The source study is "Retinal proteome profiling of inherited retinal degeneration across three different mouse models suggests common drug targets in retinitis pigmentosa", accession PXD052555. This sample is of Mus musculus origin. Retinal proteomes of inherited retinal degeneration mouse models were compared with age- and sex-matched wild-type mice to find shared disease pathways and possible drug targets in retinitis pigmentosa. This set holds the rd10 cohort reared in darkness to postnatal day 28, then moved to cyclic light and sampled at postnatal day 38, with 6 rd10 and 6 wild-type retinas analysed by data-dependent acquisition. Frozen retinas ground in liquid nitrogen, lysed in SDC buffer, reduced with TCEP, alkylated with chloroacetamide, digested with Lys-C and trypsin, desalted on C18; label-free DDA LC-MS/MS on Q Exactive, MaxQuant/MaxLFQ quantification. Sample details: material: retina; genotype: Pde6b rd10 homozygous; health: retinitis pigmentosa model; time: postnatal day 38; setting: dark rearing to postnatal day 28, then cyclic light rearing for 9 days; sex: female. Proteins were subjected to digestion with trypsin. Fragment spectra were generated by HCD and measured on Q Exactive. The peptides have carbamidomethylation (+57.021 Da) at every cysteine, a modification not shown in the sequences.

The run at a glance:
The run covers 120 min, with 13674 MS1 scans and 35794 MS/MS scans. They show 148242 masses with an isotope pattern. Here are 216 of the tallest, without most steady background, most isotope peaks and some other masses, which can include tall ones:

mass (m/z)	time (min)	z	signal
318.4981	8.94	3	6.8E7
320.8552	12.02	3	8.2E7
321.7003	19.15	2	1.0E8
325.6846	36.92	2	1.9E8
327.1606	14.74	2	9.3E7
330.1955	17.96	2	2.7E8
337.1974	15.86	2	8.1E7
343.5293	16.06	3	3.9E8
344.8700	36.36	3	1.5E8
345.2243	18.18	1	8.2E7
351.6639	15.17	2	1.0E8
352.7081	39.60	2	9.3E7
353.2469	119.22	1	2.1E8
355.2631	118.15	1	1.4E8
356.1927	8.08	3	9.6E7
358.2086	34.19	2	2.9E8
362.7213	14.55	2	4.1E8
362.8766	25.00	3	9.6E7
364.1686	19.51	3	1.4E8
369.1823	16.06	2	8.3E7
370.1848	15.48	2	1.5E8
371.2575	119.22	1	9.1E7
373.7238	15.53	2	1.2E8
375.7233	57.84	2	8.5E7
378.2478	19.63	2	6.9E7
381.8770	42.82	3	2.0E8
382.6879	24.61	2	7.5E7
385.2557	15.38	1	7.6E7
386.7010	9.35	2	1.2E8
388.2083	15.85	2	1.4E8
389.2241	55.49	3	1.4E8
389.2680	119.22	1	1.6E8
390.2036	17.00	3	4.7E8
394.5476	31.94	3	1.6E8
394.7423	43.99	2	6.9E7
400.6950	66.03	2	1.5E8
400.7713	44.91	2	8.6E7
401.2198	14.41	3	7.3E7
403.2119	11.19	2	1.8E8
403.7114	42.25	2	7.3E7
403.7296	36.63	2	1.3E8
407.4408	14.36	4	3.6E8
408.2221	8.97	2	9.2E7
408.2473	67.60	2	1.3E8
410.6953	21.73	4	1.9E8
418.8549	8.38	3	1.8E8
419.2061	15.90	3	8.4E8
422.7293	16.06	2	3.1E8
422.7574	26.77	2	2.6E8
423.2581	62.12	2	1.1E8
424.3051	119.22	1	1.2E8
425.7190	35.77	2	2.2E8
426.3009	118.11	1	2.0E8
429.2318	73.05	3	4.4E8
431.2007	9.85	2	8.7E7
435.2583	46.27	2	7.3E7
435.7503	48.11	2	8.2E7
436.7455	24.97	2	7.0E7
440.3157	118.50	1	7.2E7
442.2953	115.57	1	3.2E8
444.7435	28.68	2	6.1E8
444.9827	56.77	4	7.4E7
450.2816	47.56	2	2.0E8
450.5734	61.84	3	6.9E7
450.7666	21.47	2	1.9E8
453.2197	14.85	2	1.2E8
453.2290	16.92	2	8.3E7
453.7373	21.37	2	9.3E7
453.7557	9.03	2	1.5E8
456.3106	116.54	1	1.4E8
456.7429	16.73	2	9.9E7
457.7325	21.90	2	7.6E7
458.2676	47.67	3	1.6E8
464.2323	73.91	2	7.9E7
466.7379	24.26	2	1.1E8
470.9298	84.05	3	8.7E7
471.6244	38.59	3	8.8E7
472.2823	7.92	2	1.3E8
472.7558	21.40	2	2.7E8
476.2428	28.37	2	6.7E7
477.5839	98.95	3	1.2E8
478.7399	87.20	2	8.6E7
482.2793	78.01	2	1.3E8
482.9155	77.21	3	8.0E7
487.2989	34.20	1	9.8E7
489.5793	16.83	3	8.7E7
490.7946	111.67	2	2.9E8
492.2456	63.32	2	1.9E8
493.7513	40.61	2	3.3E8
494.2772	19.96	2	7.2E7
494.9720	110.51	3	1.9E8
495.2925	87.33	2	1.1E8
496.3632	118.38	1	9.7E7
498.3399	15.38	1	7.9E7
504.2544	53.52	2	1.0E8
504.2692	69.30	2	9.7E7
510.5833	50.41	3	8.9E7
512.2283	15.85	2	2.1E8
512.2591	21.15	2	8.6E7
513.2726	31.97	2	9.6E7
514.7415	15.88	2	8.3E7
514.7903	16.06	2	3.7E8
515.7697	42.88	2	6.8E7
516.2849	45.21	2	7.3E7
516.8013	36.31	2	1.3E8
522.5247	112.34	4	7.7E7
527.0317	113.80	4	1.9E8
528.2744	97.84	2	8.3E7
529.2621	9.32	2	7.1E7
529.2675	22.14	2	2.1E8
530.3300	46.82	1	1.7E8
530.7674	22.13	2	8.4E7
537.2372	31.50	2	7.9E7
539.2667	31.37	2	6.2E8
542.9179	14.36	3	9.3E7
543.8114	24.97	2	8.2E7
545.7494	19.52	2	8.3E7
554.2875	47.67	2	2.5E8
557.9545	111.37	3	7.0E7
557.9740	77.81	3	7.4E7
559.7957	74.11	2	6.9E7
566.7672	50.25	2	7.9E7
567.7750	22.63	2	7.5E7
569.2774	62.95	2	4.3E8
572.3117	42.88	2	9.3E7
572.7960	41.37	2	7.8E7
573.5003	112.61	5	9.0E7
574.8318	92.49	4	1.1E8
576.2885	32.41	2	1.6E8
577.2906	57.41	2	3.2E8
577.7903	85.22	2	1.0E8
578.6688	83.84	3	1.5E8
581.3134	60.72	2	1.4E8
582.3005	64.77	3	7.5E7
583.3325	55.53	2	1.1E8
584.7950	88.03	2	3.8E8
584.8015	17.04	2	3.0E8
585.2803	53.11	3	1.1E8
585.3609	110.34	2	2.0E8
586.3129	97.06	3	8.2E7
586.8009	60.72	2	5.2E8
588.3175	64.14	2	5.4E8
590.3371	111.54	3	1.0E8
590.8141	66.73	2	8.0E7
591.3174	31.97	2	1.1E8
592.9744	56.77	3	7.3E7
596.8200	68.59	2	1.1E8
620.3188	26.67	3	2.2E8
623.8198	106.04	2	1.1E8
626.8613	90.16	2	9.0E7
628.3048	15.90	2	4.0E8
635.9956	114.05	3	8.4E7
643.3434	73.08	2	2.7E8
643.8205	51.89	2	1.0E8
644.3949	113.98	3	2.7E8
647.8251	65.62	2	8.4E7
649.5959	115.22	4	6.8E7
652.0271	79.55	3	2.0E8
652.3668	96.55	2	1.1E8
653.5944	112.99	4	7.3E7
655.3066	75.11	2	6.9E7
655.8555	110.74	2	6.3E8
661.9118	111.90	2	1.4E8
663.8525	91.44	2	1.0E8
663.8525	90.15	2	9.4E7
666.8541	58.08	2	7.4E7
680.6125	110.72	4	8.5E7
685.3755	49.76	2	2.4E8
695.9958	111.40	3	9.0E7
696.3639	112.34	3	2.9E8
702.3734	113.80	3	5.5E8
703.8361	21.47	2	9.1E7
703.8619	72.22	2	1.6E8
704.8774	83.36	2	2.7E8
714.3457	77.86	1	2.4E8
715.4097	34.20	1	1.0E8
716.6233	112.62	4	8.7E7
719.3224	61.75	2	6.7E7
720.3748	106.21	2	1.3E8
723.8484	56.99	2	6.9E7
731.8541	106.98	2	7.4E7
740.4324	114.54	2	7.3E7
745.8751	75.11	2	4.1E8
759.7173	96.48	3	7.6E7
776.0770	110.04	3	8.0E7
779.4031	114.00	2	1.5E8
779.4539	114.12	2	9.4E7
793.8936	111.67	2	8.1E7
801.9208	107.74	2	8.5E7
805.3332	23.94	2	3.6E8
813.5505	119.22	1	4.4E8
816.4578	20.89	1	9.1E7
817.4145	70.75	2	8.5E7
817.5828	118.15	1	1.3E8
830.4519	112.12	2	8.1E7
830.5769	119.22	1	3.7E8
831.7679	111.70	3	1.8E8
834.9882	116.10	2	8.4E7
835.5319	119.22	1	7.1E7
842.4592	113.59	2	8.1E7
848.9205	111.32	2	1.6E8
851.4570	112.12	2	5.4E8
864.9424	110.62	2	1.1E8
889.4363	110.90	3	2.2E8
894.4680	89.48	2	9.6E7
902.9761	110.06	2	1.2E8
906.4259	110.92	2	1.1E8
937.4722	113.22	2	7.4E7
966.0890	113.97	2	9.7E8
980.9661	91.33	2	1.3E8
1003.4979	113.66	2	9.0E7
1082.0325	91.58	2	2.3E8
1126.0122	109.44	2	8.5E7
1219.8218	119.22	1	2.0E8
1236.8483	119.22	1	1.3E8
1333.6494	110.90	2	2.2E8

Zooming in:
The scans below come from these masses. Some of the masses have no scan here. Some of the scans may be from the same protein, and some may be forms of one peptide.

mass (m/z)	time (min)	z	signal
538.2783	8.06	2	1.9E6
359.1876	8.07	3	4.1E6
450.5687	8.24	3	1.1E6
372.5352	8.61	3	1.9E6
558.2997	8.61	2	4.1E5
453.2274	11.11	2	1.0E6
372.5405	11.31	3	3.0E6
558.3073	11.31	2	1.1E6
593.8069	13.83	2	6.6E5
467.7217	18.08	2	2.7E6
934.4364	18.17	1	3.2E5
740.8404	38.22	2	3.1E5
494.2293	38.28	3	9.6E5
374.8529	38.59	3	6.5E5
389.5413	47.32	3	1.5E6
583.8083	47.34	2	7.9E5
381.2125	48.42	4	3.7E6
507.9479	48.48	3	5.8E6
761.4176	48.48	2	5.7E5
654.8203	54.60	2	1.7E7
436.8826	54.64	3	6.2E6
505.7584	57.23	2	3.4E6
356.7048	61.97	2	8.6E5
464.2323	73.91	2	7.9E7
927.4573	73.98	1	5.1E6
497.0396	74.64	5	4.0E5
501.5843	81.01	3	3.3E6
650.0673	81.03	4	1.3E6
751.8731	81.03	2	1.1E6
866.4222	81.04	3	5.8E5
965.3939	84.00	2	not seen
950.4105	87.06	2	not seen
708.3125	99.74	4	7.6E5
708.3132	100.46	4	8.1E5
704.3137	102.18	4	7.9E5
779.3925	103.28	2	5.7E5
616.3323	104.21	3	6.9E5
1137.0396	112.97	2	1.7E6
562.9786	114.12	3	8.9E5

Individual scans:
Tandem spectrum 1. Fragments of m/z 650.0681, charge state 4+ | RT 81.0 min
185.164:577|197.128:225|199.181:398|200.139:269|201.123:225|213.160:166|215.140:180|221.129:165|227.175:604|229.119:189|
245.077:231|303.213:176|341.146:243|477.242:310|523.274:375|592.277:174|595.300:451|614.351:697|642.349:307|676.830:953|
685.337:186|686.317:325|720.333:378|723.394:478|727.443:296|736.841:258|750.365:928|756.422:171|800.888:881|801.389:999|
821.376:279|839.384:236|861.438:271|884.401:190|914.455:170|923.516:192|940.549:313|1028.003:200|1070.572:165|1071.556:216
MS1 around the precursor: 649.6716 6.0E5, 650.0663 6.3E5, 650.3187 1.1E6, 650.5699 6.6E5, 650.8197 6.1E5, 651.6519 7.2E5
Call: LVDESPENLTFYSENVDRADRK
Confidence: fairly confident, 90%
Peak annotations: y2+ +RK 303.213, y10++ 595.300, y11++ +Y 676.830, y12++ +F 750.365, y13++ +T 800.888, y15++ +NL 914.455, y17+++ +PE 685.337, b2+ +LV 213.160, b8+ 884.401, a2+ 185.164, int PEN 341.146, y13++ iso1 801.389

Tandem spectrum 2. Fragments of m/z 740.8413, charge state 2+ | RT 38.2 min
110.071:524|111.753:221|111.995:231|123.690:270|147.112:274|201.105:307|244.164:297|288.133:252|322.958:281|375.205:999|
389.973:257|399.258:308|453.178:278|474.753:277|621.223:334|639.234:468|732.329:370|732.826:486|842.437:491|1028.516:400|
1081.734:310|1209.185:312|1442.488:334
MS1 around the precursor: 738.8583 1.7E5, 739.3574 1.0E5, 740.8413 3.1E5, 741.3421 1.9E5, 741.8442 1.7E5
Call: EDAHADPEIQPMK
Confidence: fairly confident, 90%
Peak annotations: y1+ +K 147.112, y3+ +PM 375.205, y7+ 842.437, y9+ +AD 1028.516, b4+ 453.178, b6+ +AD 639.234, b6-H2O+ 621.223, precursor-NH3++ 732.329, Imm-H 110.071, precursor-NH3++ iso1 732.826

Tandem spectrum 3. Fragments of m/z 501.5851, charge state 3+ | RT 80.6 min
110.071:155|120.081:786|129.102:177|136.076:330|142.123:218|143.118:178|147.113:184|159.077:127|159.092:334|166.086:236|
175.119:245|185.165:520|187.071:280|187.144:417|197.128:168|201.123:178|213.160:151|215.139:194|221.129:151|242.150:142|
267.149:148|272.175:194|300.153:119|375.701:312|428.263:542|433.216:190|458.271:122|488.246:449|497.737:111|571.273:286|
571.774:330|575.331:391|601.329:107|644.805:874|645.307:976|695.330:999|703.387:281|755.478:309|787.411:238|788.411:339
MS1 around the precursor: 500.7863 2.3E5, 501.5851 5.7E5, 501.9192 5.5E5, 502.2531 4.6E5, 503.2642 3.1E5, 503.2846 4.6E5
Call: ITFFEDRSFQGR
Confidence: confident, 99%
Peak annotations: y1+ +R 175.119, y6++ 375.701, y7++ +D 433.216, y8++ +E 497.737, y9++ +F 571.273, y10++ +F 644.805, y11++ +T 695.330, b2+ +IT 215.139, b2-H2O+ 197.128, a2+ 187.144, Imm-F 120.081, y9++ iso1 571.774, y10++ iso1 645.307

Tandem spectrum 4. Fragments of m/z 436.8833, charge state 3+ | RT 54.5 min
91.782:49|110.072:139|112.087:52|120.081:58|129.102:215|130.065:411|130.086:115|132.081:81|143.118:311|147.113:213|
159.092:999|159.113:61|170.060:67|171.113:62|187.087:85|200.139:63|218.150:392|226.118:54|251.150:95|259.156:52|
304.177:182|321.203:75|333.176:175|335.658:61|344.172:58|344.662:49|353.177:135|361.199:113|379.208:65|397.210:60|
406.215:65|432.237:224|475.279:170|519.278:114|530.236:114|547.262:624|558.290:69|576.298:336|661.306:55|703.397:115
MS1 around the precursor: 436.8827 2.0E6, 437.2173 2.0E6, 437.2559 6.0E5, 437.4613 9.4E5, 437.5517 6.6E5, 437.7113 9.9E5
Call: RFQDWGSVDAK
Confidence: confident, 99%
Peak annotations: y1+ +K 147.113, y2+ +A 218.150, y3+ +D 333.176, y5+ +SV 519.278, y6+ +G 576.298, b2+ +RF 304.177, b3+ +Q 432.237, b4+ +D 547.262, y1-H2O+ 129.102, y1-NH3+ 130.086, y2-H2O+ 200.139, y6-H2O+ 558.290, b4-NH3+ 530.236, Imm-R-NH3 112.087, Imm-F 120.081, Imm-W 159.092

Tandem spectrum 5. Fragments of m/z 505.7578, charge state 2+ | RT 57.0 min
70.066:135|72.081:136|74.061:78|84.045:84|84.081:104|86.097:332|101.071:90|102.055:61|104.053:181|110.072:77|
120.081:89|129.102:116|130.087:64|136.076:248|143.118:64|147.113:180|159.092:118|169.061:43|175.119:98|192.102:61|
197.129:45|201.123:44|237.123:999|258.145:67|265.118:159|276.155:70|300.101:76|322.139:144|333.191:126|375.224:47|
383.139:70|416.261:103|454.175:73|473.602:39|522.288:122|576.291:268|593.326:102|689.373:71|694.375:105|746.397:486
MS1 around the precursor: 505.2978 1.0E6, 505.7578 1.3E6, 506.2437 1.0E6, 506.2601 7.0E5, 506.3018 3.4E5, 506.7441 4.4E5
Call: TYGICGAIR
Confidence: confident, 99%
Peak annotations: y1+ +R 175.119, y4+ +GAI 416.261, y5+ +C 576.291, y6+ +I 689.373, y7+ +G 746.397, b2+ +TY 265.118, b3+ +G 322.139, a1+ 74.061, a2+ 237.123, Imm-L/I 86.097, Imm-Y 136.076
Probable co-eluting peptide: EGMTAFVEK, 2+, precursor 506.24. Ions: y1+ 147.113, y2+ 276.155, y3+ 375.224, y4+ 522.288, y5+ 593.326, y6+ 694.375

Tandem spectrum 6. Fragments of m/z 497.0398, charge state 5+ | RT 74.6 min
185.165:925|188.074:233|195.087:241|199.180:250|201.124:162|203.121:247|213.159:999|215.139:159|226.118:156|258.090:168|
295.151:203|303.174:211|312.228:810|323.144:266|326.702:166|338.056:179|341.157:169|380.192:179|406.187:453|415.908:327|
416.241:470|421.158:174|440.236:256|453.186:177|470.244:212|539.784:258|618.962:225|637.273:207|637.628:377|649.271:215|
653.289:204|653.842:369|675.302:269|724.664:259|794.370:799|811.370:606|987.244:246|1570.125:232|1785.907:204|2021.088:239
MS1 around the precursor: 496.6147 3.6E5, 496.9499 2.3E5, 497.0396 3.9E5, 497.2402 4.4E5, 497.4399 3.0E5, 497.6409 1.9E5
Call: VLVMEGAGHPCYLDKPDEWHK
Confidence: fairly confident, 90%
Peak annotations: y3+ +WHK 470.244, y6+ +PDE 811.370, y6++ 406.187, y12++ 794.370, b2+ +VL 213.159, b3+ +V 312.228, a2+ 185.165, int GAGH 323.144, int EWH 453.186

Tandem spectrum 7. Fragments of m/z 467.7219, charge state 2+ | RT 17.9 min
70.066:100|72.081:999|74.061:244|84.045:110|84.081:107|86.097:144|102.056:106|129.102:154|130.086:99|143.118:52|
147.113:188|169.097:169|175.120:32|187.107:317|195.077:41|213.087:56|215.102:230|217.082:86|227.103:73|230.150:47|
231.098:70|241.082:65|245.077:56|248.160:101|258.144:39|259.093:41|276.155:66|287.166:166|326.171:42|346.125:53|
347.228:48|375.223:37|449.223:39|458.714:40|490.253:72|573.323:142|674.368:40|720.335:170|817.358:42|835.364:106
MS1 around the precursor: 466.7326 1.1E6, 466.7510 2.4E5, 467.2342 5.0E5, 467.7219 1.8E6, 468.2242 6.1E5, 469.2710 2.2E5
Call: VDTEDVEK
Confidence: confident, 99%
Peak annotations: y1+ +K 147.113, y2+ +E 276.155, y3+ +V 375.223, y4+ +D 490.253, y6+ +TE 720.335, y7+ +D 835.364, b2+ +VD 215.102, y1-H2O+ 129.102, y1-NH3+ 130.086, y2-H2O+ 258.144, y7-H2O+ 817.358, a2+ 187.107, precursor-H2O++ 458.714, int TE-H2O 213.087, int DT 217.082, int TE 231.098, int ED 245.077, int DTE 346.125, Imm-V 72.081, Imm-T 74.061, Imm-E-H2O 84.045, Imm-K-NH3 84.081, Imm-E 102.056

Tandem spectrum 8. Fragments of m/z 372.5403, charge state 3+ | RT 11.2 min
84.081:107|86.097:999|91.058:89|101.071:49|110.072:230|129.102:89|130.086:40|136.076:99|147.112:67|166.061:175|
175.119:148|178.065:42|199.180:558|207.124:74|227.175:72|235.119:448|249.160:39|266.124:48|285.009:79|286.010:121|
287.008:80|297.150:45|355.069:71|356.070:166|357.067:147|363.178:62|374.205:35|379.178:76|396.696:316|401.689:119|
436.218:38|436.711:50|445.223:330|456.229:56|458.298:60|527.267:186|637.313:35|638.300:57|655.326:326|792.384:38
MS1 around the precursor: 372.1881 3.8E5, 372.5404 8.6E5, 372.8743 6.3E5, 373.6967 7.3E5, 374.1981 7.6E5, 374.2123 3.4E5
Call: LIPHQAGSHR
Confidence: confident, 99%
Peak annotations: y1+ +R 175.119, y4+ +GSH 456.229, y5+ +A 527.267, y6+ +Q 655.326, y7+ +H 792.384, y7++ 396.696, y8++ +P 445.223, y8+++ 297.150, b2+ +LI 227.175, y6-H2O+ 637.313, y6-NH3+ 638.300, y8-H2O++ 436.218, y8-NH3++ 436.711, a2+ 199.180, int PH-CO 207.124, int PH 235.119, int HQ 266.124, int PHQ 363.178, Imm-L/I 86.097, Imm-Q 101.071, Imm-H 110.072

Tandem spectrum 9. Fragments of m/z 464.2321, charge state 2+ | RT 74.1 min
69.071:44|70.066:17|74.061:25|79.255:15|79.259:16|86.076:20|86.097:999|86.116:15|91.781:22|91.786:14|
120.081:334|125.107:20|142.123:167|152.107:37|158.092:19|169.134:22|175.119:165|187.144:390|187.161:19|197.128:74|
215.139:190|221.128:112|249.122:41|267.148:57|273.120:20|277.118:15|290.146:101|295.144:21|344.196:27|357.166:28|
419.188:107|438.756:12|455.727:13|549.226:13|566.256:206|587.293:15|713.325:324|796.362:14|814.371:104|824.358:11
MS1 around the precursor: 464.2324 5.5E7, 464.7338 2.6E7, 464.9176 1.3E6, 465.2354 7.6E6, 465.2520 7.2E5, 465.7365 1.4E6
Against scan 3, this peptide measures about 575.28 Da lighter. Shared peaks include that scan's b2+ and y1+. Moved by the same mass, divided by the ion's charge: that scan's y10++ to 357.166 (y5++ here).
Call: ITFFEDR
Confidence: confident, 99%
Peak annotations: y1+ +R 175.119, y2+ +D 290.146, y3+ +E 419.188, y4+ +F 566.256, y5+ +F 713.325, y5++ 357.166, y6+ +T 814.371, b2+ +IT 215.139, y1-NH3+ 158.092, y2-NH3+ 273.120, y4-NH3+ 549.226, y6-H2O+ 796.362, b2-H2O+ 197.128, b3-H2O+ 344.196, a2+ 187.144, int TF-CO 221.128, int TF 249.122, int FF-CO 267.148, int FE 277.118, int FF 295.144, Imm-T 74.061, Imm-L/I 86.097, Imm-F 120.081

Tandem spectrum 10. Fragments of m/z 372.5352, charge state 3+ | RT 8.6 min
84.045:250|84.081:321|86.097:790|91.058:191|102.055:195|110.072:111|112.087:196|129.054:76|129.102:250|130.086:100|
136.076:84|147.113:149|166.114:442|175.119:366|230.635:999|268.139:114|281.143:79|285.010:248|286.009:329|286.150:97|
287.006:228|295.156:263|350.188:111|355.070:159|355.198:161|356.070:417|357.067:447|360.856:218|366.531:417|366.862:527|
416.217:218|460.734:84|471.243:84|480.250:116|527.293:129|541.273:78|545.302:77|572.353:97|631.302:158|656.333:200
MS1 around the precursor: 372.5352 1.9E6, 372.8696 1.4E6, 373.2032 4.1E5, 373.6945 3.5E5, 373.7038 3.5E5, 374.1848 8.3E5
Call: QRLEEERR
Confidence: confident, 98%
Peak annotations: y1+ +R 175.119, y2++ +R 166.114, y3++ +E 230.635, y4++ +E 295.156, y6++ +LE 416.217, b4+ 527.293, b5+ +E 656.333, b7++ +ER 471.243, y4-H2O++ 286.150, b2-NH3+ 268.139, precursor-H2O+++ 366.531, precursor-NH3+++ 366.862, Imm-E-H2O 84.045, Imm-L/I 86.097, Imm-E 102.055, Imm-R-NH3 112.087

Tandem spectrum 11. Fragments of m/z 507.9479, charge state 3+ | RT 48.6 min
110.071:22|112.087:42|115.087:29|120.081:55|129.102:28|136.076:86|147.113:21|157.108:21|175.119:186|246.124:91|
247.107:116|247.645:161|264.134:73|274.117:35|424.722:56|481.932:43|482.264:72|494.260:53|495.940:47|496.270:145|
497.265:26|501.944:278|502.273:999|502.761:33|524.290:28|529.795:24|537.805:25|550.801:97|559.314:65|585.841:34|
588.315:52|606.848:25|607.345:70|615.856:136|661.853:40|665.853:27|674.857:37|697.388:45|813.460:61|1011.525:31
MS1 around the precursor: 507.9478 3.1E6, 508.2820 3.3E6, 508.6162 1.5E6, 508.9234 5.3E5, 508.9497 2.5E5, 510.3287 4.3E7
Call: QYLLRPQEYRR
Confidence: confident, 99%
Peak annotations: y1+ +R 175.119, y3++ +YR 247.645, y6++ +PQE 424.722, y8++ +LR 559.314, y9++ +L 615.856, y10++ +Y 697.388, y1-H2O+ 157.108, y7-NH3++ 494.260, y8-NH3++ 550.801, y9-H2O++ 606.848, y9-NH3++ 607.345, b2-H2O+ 274.117, b8-NH3+ 1011.525, b10-NH3++ 665.853, a2+ 264.134, precursor-H2O+++ 501.944, precursor-NH3+++ 502.273, Imm-R-NH3 112.087, Imm-Y 136.076

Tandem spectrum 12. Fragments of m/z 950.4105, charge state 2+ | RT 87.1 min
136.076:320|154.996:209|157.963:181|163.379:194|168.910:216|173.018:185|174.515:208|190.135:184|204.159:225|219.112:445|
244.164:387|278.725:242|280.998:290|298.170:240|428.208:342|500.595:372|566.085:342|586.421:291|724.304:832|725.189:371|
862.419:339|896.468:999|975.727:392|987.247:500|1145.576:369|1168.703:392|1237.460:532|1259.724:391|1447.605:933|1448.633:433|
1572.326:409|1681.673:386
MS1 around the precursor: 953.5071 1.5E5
Call: FAFSPLSEEDEEDEQK
Confidence: tentative, 60%
Peak annotations: y10+ 1237.460, y12+ +PL 1447.605, y12++ 724.304, b2+ +FA 219.112

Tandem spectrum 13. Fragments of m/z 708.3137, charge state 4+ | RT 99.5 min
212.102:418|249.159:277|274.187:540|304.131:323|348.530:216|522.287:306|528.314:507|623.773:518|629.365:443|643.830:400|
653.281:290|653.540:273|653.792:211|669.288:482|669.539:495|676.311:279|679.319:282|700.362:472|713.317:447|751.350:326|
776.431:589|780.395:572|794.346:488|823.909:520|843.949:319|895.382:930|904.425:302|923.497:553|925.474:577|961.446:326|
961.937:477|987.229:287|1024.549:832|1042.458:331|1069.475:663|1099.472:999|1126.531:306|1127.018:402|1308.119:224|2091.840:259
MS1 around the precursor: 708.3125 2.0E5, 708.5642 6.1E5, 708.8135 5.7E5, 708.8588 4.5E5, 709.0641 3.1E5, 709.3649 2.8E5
Call: GVM(+15.99)M(+15.99)ELSEDCSCIQDRFHLSEVR
Confidence: fairly confident, 90%
Peak annotations: y2+ +VR 274.187, y8++ 522.287, y8+++ 348.530, y10++ +QD 643.830, y11++ +I 700.362, y12++ +C 780.395, y13++ +S 823.909, y15++ +DC 961.446, y17++ +SE 1069.475, y17+++ 713.317, y21++++ 669.288, b3+ +GVM(+15.99) 304.131, y21++++ iso1 669.539
Probable co-eluting peptide: GTAYTFFTPGNLK, 2+, precursor 708.86. Ions: y5+ 528.314, y6+ 629.365, y7+ 776.431, y8+ 923.497, y9+ 1024.549

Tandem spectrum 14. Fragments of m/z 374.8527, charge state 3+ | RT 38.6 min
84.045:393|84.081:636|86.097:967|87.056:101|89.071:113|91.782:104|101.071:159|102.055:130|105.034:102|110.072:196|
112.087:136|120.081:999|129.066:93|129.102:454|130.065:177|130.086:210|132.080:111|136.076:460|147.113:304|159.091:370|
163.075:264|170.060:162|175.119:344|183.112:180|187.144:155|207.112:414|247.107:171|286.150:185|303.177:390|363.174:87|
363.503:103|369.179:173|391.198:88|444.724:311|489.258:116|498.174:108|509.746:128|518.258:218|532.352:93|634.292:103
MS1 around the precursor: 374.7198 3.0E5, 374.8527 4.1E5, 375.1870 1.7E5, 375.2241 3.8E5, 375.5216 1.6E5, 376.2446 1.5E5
Call: SFRENWQR
Confidence: confident, 99%
Peak annotations: y1+ +R 175.119, y2+ +Q 303.177, y3+ +W 489.258, y6++ +REN 444.724, y7++ +F 518.258, b5+ 634.292, y2-NH3+ 286.150, y7-NH3++ 509.746, a2+ 207.112, precursor-NH3+++ 369.179, Imm-E-H2O 84.045, Imm-N 87.056, Imm-Q 101.071, Imm-E 102.055, Imm-R-NH3 112.087, Imm-F 120.081, Imm-W 159.091

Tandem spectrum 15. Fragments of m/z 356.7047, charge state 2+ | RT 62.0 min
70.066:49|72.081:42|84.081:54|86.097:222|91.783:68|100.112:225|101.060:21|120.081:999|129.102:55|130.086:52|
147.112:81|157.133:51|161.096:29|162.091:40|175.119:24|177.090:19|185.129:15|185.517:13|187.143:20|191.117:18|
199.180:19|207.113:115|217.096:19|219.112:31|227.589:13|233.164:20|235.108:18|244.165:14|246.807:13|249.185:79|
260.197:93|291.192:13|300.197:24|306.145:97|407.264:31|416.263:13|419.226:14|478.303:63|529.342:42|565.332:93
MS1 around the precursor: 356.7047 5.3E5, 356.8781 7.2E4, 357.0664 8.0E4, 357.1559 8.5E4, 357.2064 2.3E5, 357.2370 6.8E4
Call: no confident match

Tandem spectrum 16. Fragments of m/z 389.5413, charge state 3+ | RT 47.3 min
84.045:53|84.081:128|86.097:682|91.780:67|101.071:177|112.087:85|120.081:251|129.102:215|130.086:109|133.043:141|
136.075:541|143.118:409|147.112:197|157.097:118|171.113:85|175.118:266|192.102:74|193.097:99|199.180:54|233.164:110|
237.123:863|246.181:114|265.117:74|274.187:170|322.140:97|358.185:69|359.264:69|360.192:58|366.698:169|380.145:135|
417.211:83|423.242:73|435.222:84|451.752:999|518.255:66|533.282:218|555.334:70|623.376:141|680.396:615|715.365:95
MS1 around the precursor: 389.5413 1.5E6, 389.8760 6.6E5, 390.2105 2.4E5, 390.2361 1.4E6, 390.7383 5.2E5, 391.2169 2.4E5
Relative to scan 5, this peptide measures about 156.10 Da heavier. Shared peaks include that scan's b2+, b3+ and y1+.
Call: TYGICGAIRR
Confidence: confident, 99%
Peak annotations: y1+ +R 175.118, y6++ 366.698, y7++ +I 423.242, y8++ +G 451.752, y9++ +Y 533.282, b2+ +TY 265.117, b3+ +G 322.140, b4+ +I 435.222, y5-NH3+ 555.334, y6-NH3+ 715.365, y6-NH3++ 358.185, b4-H2O+ 417.211, a2+ 237.123, int GI-CO 143.118, int GI 171.113, Imm-L/I 86.097, Imm-R-NH3 112.087, Imm-C(cam) 133.043, Imm-Y 136.075

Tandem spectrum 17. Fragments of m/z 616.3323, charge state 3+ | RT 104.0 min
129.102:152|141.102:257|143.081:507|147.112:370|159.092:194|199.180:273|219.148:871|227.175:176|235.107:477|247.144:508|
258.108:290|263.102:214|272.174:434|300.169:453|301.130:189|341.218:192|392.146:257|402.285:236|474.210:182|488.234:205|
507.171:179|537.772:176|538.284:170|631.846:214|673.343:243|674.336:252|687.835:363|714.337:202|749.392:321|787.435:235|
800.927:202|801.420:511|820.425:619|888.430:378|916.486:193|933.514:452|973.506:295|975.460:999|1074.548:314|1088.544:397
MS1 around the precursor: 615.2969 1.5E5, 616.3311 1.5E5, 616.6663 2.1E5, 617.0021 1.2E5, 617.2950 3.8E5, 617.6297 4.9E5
Call: FVLINWTGEGVNDVRK
Confidence: confident, 99%
Peak annotations: y1+ +K 147.112, y3+ +VR 402.285, y7+ 787.435, y8+ +E 916.486, y9+ +G 973.506, y10+ +T 1074.548, y10++ 537.772, y12++ +NW 687.835, y14++ +LI 800.927, b2+ +FV 247.144, y1-H2O+ 129.102, a2+ 219.148, int LIN 341.218, Imm-W 159.092
Probable co-eluting peptide: AADFEDLLSSQGFNAHK, 3+, precursor 617.30. Ions: b2+ 143.081, b3+ 258.108, y6+ 673.343, y8+ 888.430, y9+ 975.460, y10+ 1088.544

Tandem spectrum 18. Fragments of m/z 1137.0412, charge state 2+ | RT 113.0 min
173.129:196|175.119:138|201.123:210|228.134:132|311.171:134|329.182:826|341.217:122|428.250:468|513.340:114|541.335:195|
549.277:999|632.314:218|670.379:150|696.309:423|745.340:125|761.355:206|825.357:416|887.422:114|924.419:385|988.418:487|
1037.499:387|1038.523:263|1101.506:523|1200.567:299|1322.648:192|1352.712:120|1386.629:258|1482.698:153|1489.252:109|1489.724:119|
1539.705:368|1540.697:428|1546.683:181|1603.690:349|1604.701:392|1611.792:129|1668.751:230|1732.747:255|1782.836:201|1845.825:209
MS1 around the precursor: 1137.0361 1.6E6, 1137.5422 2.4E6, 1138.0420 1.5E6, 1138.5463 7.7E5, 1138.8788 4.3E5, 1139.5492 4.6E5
Call: SLQVLEGCWVLYEM(+15.99)PNYR
Confidence: confident, 99%
Peak annotations: y1+ +R 175.119, y4+ +PNY 549.277, y5+ +M(+15.99) 696.309, y6+ +E 825.357, y7+ +Y 988.418, y8+ +L 1101.506, y9+ +V 1200.567, y11+ +CW 1546.683, y12+ +G 1603.690, y13+ +E 1732.747, y14+ +L 1845.825, b2+ +SL 201.123, b3+ +Q 329.182, b4+ +V 428.250, b5+ +L 541.335, b6+ +E 670.379, b8+ +GC 887.422, y5-CH4SO+ 632.314, y6-CH4SO+ 761.355, y7-CH4SO+ 924.419, y8-CH4SO+ 1037.499, y10-CH4SO+ 1322.648, y12-CH4SO+ 1539.705, y13-CH4SO+ 1668.751, b3-H2O+ 311.171, a2+ 173.129, a5+ 513.340, int QV 228.134, int LQV 341.217, y12-CH4SO+ iso1 1540.697, y12+ iso1 1604.701

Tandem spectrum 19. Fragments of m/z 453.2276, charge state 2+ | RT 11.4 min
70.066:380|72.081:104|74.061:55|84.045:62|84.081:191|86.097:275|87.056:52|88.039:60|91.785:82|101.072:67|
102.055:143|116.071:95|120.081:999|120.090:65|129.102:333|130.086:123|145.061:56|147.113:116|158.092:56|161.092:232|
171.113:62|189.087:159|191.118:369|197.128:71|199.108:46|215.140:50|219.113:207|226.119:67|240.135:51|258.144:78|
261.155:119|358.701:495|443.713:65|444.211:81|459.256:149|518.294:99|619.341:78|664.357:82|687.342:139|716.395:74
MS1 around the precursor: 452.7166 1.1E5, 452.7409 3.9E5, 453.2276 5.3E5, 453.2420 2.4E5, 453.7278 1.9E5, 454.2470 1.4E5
Call: FANNPSQK
Confidence: fairly confident, 90%
Peak annotations: y1+ +K 147.113, y4+ +PSQ 459.256, y6+ +NN 687.342, b2+ +FA 219.113, y1-H2O+ 129.102, y1-NH3+ 130.086, y2-NH3+ 258.144, a2+ 191.118, Imm-P 70.066, Imm-Q-NH3 84.045, Imm-K-NH3 84.081, Imm-N 87.056, Imm-Q 101.072, Imm-F 120.081

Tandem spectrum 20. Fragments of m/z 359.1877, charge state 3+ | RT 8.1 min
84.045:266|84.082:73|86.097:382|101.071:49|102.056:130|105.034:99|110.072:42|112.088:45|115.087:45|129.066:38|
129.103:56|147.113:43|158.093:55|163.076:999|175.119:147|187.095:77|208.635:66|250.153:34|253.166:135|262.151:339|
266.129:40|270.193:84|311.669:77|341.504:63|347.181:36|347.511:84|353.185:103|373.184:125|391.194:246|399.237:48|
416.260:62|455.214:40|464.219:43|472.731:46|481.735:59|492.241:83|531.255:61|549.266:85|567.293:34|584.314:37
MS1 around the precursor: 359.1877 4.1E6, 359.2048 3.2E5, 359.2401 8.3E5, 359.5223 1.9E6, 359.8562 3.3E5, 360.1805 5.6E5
Call: LREQGTESR
Confidence: confident, 99%
Peak annotations: y1+ +R 175.119, y2+ +S 262.151, y3+ +E 391.194, y4+ +T 492.241, y5+ +G 549.266, y8++ +REQ 481.735, b2+ +LR 270.193, b3+ +E 399.237, b5+ +QG 584.314, y1-NH3+ 158.093, y3-H2O+ 373.184, y3-H2O++ 187.095, y5-H2O+ 531.255, y5-H2O++ 266.129, y8-H2O++ 472.731, b2-NH3+ 253.166, b5-NH3+ 567.293, precursor-H2O+++ 353.185, Imm-E-H2O 84.045, Imm-L/I 86.097, Imm-Q 101.071, Imm-E 102.056, Imm-R-NH3 112.088

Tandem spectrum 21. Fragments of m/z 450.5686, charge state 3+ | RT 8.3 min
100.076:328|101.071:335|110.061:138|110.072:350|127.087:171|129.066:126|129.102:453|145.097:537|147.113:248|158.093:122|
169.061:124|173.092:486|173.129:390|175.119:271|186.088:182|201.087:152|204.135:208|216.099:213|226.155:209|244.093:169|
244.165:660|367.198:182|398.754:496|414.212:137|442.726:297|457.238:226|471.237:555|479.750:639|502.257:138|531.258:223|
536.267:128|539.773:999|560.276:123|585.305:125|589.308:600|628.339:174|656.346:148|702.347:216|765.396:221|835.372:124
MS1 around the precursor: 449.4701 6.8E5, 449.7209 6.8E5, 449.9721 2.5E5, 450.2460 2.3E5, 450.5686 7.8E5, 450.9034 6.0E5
Call: ATVGQQHQQQPK
Confidence: confident, 99%
Peak annotations: y1+ +K 147.113, y2+ +P 244.165, y5+ +QQQ 628.339, y6+ +H 765.396, y9++ +GQQ 539.773, y10++ +V 589.308, b2+ +AT 173.092, b5+ +VGQ 457.238, b6+ +Q 585.305, y1-H2O+ 129.102, y2-H2O+ 226.155, y9-NH3++ 531.258, a2+ 145.097, int GQ-CO 158.093, int GQ 186.088, Imm-Q 101.071, Imm-H 110.072

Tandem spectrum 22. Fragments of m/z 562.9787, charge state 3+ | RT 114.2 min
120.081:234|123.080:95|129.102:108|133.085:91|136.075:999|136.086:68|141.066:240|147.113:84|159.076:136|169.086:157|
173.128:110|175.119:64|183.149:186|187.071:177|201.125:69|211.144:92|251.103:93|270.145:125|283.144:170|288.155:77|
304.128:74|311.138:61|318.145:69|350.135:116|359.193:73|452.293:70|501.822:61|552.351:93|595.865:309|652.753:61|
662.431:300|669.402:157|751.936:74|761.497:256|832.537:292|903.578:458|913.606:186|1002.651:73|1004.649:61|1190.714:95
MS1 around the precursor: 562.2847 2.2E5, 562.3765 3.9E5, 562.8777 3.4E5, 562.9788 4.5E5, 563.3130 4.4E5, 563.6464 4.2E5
Call: ADYFSTVAAVVFLRK
Confidence: confident, 99%
Peak annotations: y1+ +K 147.113, y5+ 662.431, y6+ +V 761.497, y7+ +A 832.537, y8+ +A 903.578, y8++ 452.293, y9+ +V 1002.651, y9++ 501.822, y10++ +T 552.351, y11+ +S 1190.714, y11++ 595.865, y12++ +F 669.402, b2+ +AD 187.071, b3+ +Y 350.135, y1-H2O+ 129.102, a2+ 159.076, int TV-CO 173.128, int TV 201.125, int STV-H2O 270.145, int YF-CO 283.144, int STV 288.155, int YF 311.138, int STVA 359.193, Imm-F 120.081, Imm-Y 136.075

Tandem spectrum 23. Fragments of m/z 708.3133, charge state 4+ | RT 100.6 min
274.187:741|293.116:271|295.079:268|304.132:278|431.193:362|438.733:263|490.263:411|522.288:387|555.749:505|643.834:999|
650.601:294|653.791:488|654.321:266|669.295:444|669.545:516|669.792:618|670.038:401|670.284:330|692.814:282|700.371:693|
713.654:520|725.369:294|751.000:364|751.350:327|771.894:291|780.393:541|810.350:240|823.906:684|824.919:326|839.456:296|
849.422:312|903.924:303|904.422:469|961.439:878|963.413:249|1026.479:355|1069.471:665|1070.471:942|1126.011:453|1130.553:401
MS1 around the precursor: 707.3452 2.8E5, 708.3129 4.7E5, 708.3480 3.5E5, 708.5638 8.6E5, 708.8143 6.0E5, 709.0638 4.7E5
The same precursor as scan 13. Recurring here: that scan's y2+, y8++, y10++, y11++, y12++, y13++, y15++ and y17++.
Call: GVM(+15.99)M(+15.99)ELSEDCSCIQDRFHLSEVR
Confidence: confident, 99%
Peak annotations: y2+ +VR 274.187, y4+ +SE 490.263, y8++ 522.288, y10++ +QD 643.834, y11++ +I 700.371, y12++ +C 780.393, y13++ +S 823.906, y14++ +C 903.924, y15++ +D 961.439, y17++ +SE 1069.471, y18++ +L 1126.011, y18+++ 751.000, b3+ +GVM(+15.99) 304.132, int M(+15.99)M(+15.99) 295.079, y14++ iso1 904.422

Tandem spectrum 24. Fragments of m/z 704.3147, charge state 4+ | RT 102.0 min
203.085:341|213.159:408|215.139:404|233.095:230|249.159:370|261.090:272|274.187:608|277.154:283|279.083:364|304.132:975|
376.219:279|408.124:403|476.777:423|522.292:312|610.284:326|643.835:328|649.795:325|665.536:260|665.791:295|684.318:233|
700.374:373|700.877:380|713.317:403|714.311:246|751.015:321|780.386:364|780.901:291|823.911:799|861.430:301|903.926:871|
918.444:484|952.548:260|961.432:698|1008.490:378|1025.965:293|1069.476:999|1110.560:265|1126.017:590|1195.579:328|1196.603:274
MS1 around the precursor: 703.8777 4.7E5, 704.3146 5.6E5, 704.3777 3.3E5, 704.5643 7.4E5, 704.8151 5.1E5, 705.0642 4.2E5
Against scan 23, this peptide measures about 15.99 Da lighter. Shared peaks include that scan's y11++, y12++, y13++, y14++, y15++, y17++, y18++ and y18+++.
Call: GVM(+15.99)MELSEDCSCIQDRFHLSEVR
Confidence: fairly confident, 90%
Alternatives: GVMM(+15.99)ELSEDCSCIQDRFHLSEVR (doubtful, 5%)
The doubt is over which residue is modified.
Peak annotations (top candidate): y2+ +VR 274.187, y8++ 522.292, y10++ +QD 643.835, y11++ +I 700.374, y12++ +C 780.386, y13++ +S 823.911, y14++ +C 903.926, y15++ +D 961.432, y16++ +E 1025.965, y16+++ 684.318, y17++ +S 1069.476, y17+++ 713.317, y18++ +L 1126.017, y18+++ 751.015, b3+ +GVM(+15.99) 304.132, int ME-CO 233.095, int ME 261.090, int M(+15.99)M 279.083, int M(+15.99)ME 408.124, y11++ iso1 700.877

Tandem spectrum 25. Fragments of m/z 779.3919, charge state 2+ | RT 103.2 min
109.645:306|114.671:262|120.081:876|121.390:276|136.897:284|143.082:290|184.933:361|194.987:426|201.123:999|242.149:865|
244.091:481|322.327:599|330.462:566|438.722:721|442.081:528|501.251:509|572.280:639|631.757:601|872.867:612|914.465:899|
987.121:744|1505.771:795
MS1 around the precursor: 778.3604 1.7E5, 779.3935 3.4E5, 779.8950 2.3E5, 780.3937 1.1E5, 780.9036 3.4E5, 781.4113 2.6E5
Call: no reliable match

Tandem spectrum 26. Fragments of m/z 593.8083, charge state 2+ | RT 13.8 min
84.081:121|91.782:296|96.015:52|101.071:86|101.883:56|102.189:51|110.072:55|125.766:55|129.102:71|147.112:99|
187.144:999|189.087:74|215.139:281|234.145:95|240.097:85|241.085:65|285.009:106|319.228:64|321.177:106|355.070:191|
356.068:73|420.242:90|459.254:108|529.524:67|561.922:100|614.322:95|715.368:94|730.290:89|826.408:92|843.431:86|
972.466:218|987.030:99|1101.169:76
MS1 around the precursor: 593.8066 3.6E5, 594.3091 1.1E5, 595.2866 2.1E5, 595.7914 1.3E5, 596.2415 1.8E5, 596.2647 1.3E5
Call: TLEQTGHVSSK
Confidence: confident, 99%
Peak annotations: y1+ +K 147.112, y2+ +S 234.145, y3+ +S 321.177, y4+ +V 420.242, y6+ +GH 614.322, y7+ +T 715.368, y8+ +Q 843.431, y9+ +E 972.466, b2+ +TL 215.139, y1-H2O+ 129.102, y8-NH3+ 826.408, a2+ 187.144, Imm-K-NH3 84.081, Imm-Q 101.071, Imm-H 110.072

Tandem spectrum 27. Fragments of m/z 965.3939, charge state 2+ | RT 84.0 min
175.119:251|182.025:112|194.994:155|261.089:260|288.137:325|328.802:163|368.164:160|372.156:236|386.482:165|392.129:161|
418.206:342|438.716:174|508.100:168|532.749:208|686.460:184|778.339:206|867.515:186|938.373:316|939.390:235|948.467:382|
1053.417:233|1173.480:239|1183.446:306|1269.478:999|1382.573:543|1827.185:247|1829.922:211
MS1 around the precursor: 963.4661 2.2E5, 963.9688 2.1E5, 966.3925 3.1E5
Call: GVMMELSEDCSCIQDR
Confidence: confident, 99%
Peak annotations: y1+ +R 175.119, y3+ +QD 418.206, y6+ +SCI 778.339, y7+ +C 938.373, y8+ +D 1053.417, y10+ +SE 1269.478, y11+ +L 1382.573, b3+ +GVM 288.137, int ME 261.089, int MME 392.129

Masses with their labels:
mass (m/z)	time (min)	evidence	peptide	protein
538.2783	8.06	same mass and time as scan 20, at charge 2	LREQGTESR	Tmpo
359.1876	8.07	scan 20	LREQGTESR	Tmpo
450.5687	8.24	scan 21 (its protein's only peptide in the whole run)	ATVGQQHQQQPK	Ylpm1 (rests on one peptide)
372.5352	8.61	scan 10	QRLEEERR	Dbnl
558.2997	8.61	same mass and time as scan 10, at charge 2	QRLEEERR	Dbnl
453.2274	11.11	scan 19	FANNPSQK	Elavl3 (or a close relative)
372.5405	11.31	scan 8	LIPHQAGSHR	a variant or close relative of Crygc
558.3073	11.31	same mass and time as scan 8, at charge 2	LIPHQAGSHR	a variant or close relative of Crygc
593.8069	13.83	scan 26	TLEQTGHVSSK	Iqgap2
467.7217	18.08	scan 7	VDTEDVEK	Sae1
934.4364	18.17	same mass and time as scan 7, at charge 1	VDTEDVEK	Sae1
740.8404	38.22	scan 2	EDAHADPEIQPMK	Nrcam
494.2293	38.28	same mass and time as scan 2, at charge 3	EDAHADPEIQPMK	Nrcam
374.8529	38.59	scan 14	SFRENWQR	C2cd2l
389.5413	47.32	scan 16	TYGICGAIRR	Rps21
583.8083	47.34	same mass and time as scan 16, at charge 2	TYGICGAIRR	Rps21
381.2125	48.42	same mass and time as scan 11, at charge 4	QYLLRPQEYRR	Crygc
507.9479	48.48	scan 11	QYLLRPQEYRR	Crygc
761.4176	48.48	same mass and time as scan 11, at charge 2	QYLLRPQEYRR	Crygc
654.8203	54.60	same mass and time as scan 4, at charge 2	RFQDWGSVDAK	Crygc
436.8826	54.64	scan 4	RFQDWGSVDAK	Crygc
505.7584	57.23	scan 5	TYGICGAIR	Rps21
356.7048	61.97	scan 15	unlabelled	-
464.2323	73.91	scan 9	ITFFEDR	Crygc (or a close relative)
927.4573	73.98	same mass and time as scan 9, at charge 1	ITFFEDR	Crygc (or a close relative)
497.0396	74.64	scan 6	VLVMEGAGHPCYLDKPDEWHK	Abhd14b
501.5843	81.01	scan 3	ITFFEDRSFQGR	Crygc (or a close relative)
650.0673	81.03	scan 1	LVDESPENLTFYSENVDRADRK	Obp1a
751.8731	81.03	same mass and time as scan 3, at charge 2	ITFFEDRSFQGR	Crygc (or a close relative)
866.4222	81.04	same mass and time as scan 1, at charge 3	LVDESPENLTFYSENVDRADRK	Obp1a
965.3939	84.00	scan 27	GVMMELSEDCSCIQDR	Crygc
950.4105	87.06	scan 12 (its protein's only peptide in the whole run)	FAFSPLSEEDEEDEQK (uncertain)	Tmem87a, if the peptide is right (rests on one peptide)
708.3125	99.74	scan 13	GVM(+15.99)M(+15.99)ELSEDCSCIQDRFHLSEVR	Crygc
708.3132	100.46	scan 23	GVM(+15.99)M(+15.99)ELSEDCSCIQDRFHLSEVR	Crygc
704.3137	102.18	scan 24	GVM(+15.99)MELSEDCSCIQDRFHLSEVR (site uncertain)	Crygc
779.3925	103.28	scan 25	unlabelled	-
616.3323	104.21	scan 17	FVLINWTGEGVNDVRK	Dbnl
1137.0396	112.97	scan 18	SLQVLEGCWVLYEM(+15.99)PNYR	Crygc
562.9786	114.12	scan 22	ADYFSTVAAVVFLRK	Rpa1

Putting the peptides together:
- Scans 3, 4, 8, 9, 11, 13, 18, 23, 24 and 27: 8 peptides of Gamma-crystallin C (Crygc, Q61597) or of its close relatives.
- Scans 5 and 16: 2 peptides of Small ribosomal subunit protein eS21 (Rps21, Q9CQR2). These scans cover residues 52-61 of its 83 residues.
- Scans 10 and 17: 2 peptides of Drebrin-like protein (Dbnl, Q62418). These scans cover residues 79-94 and 203-210 of its 436 residues.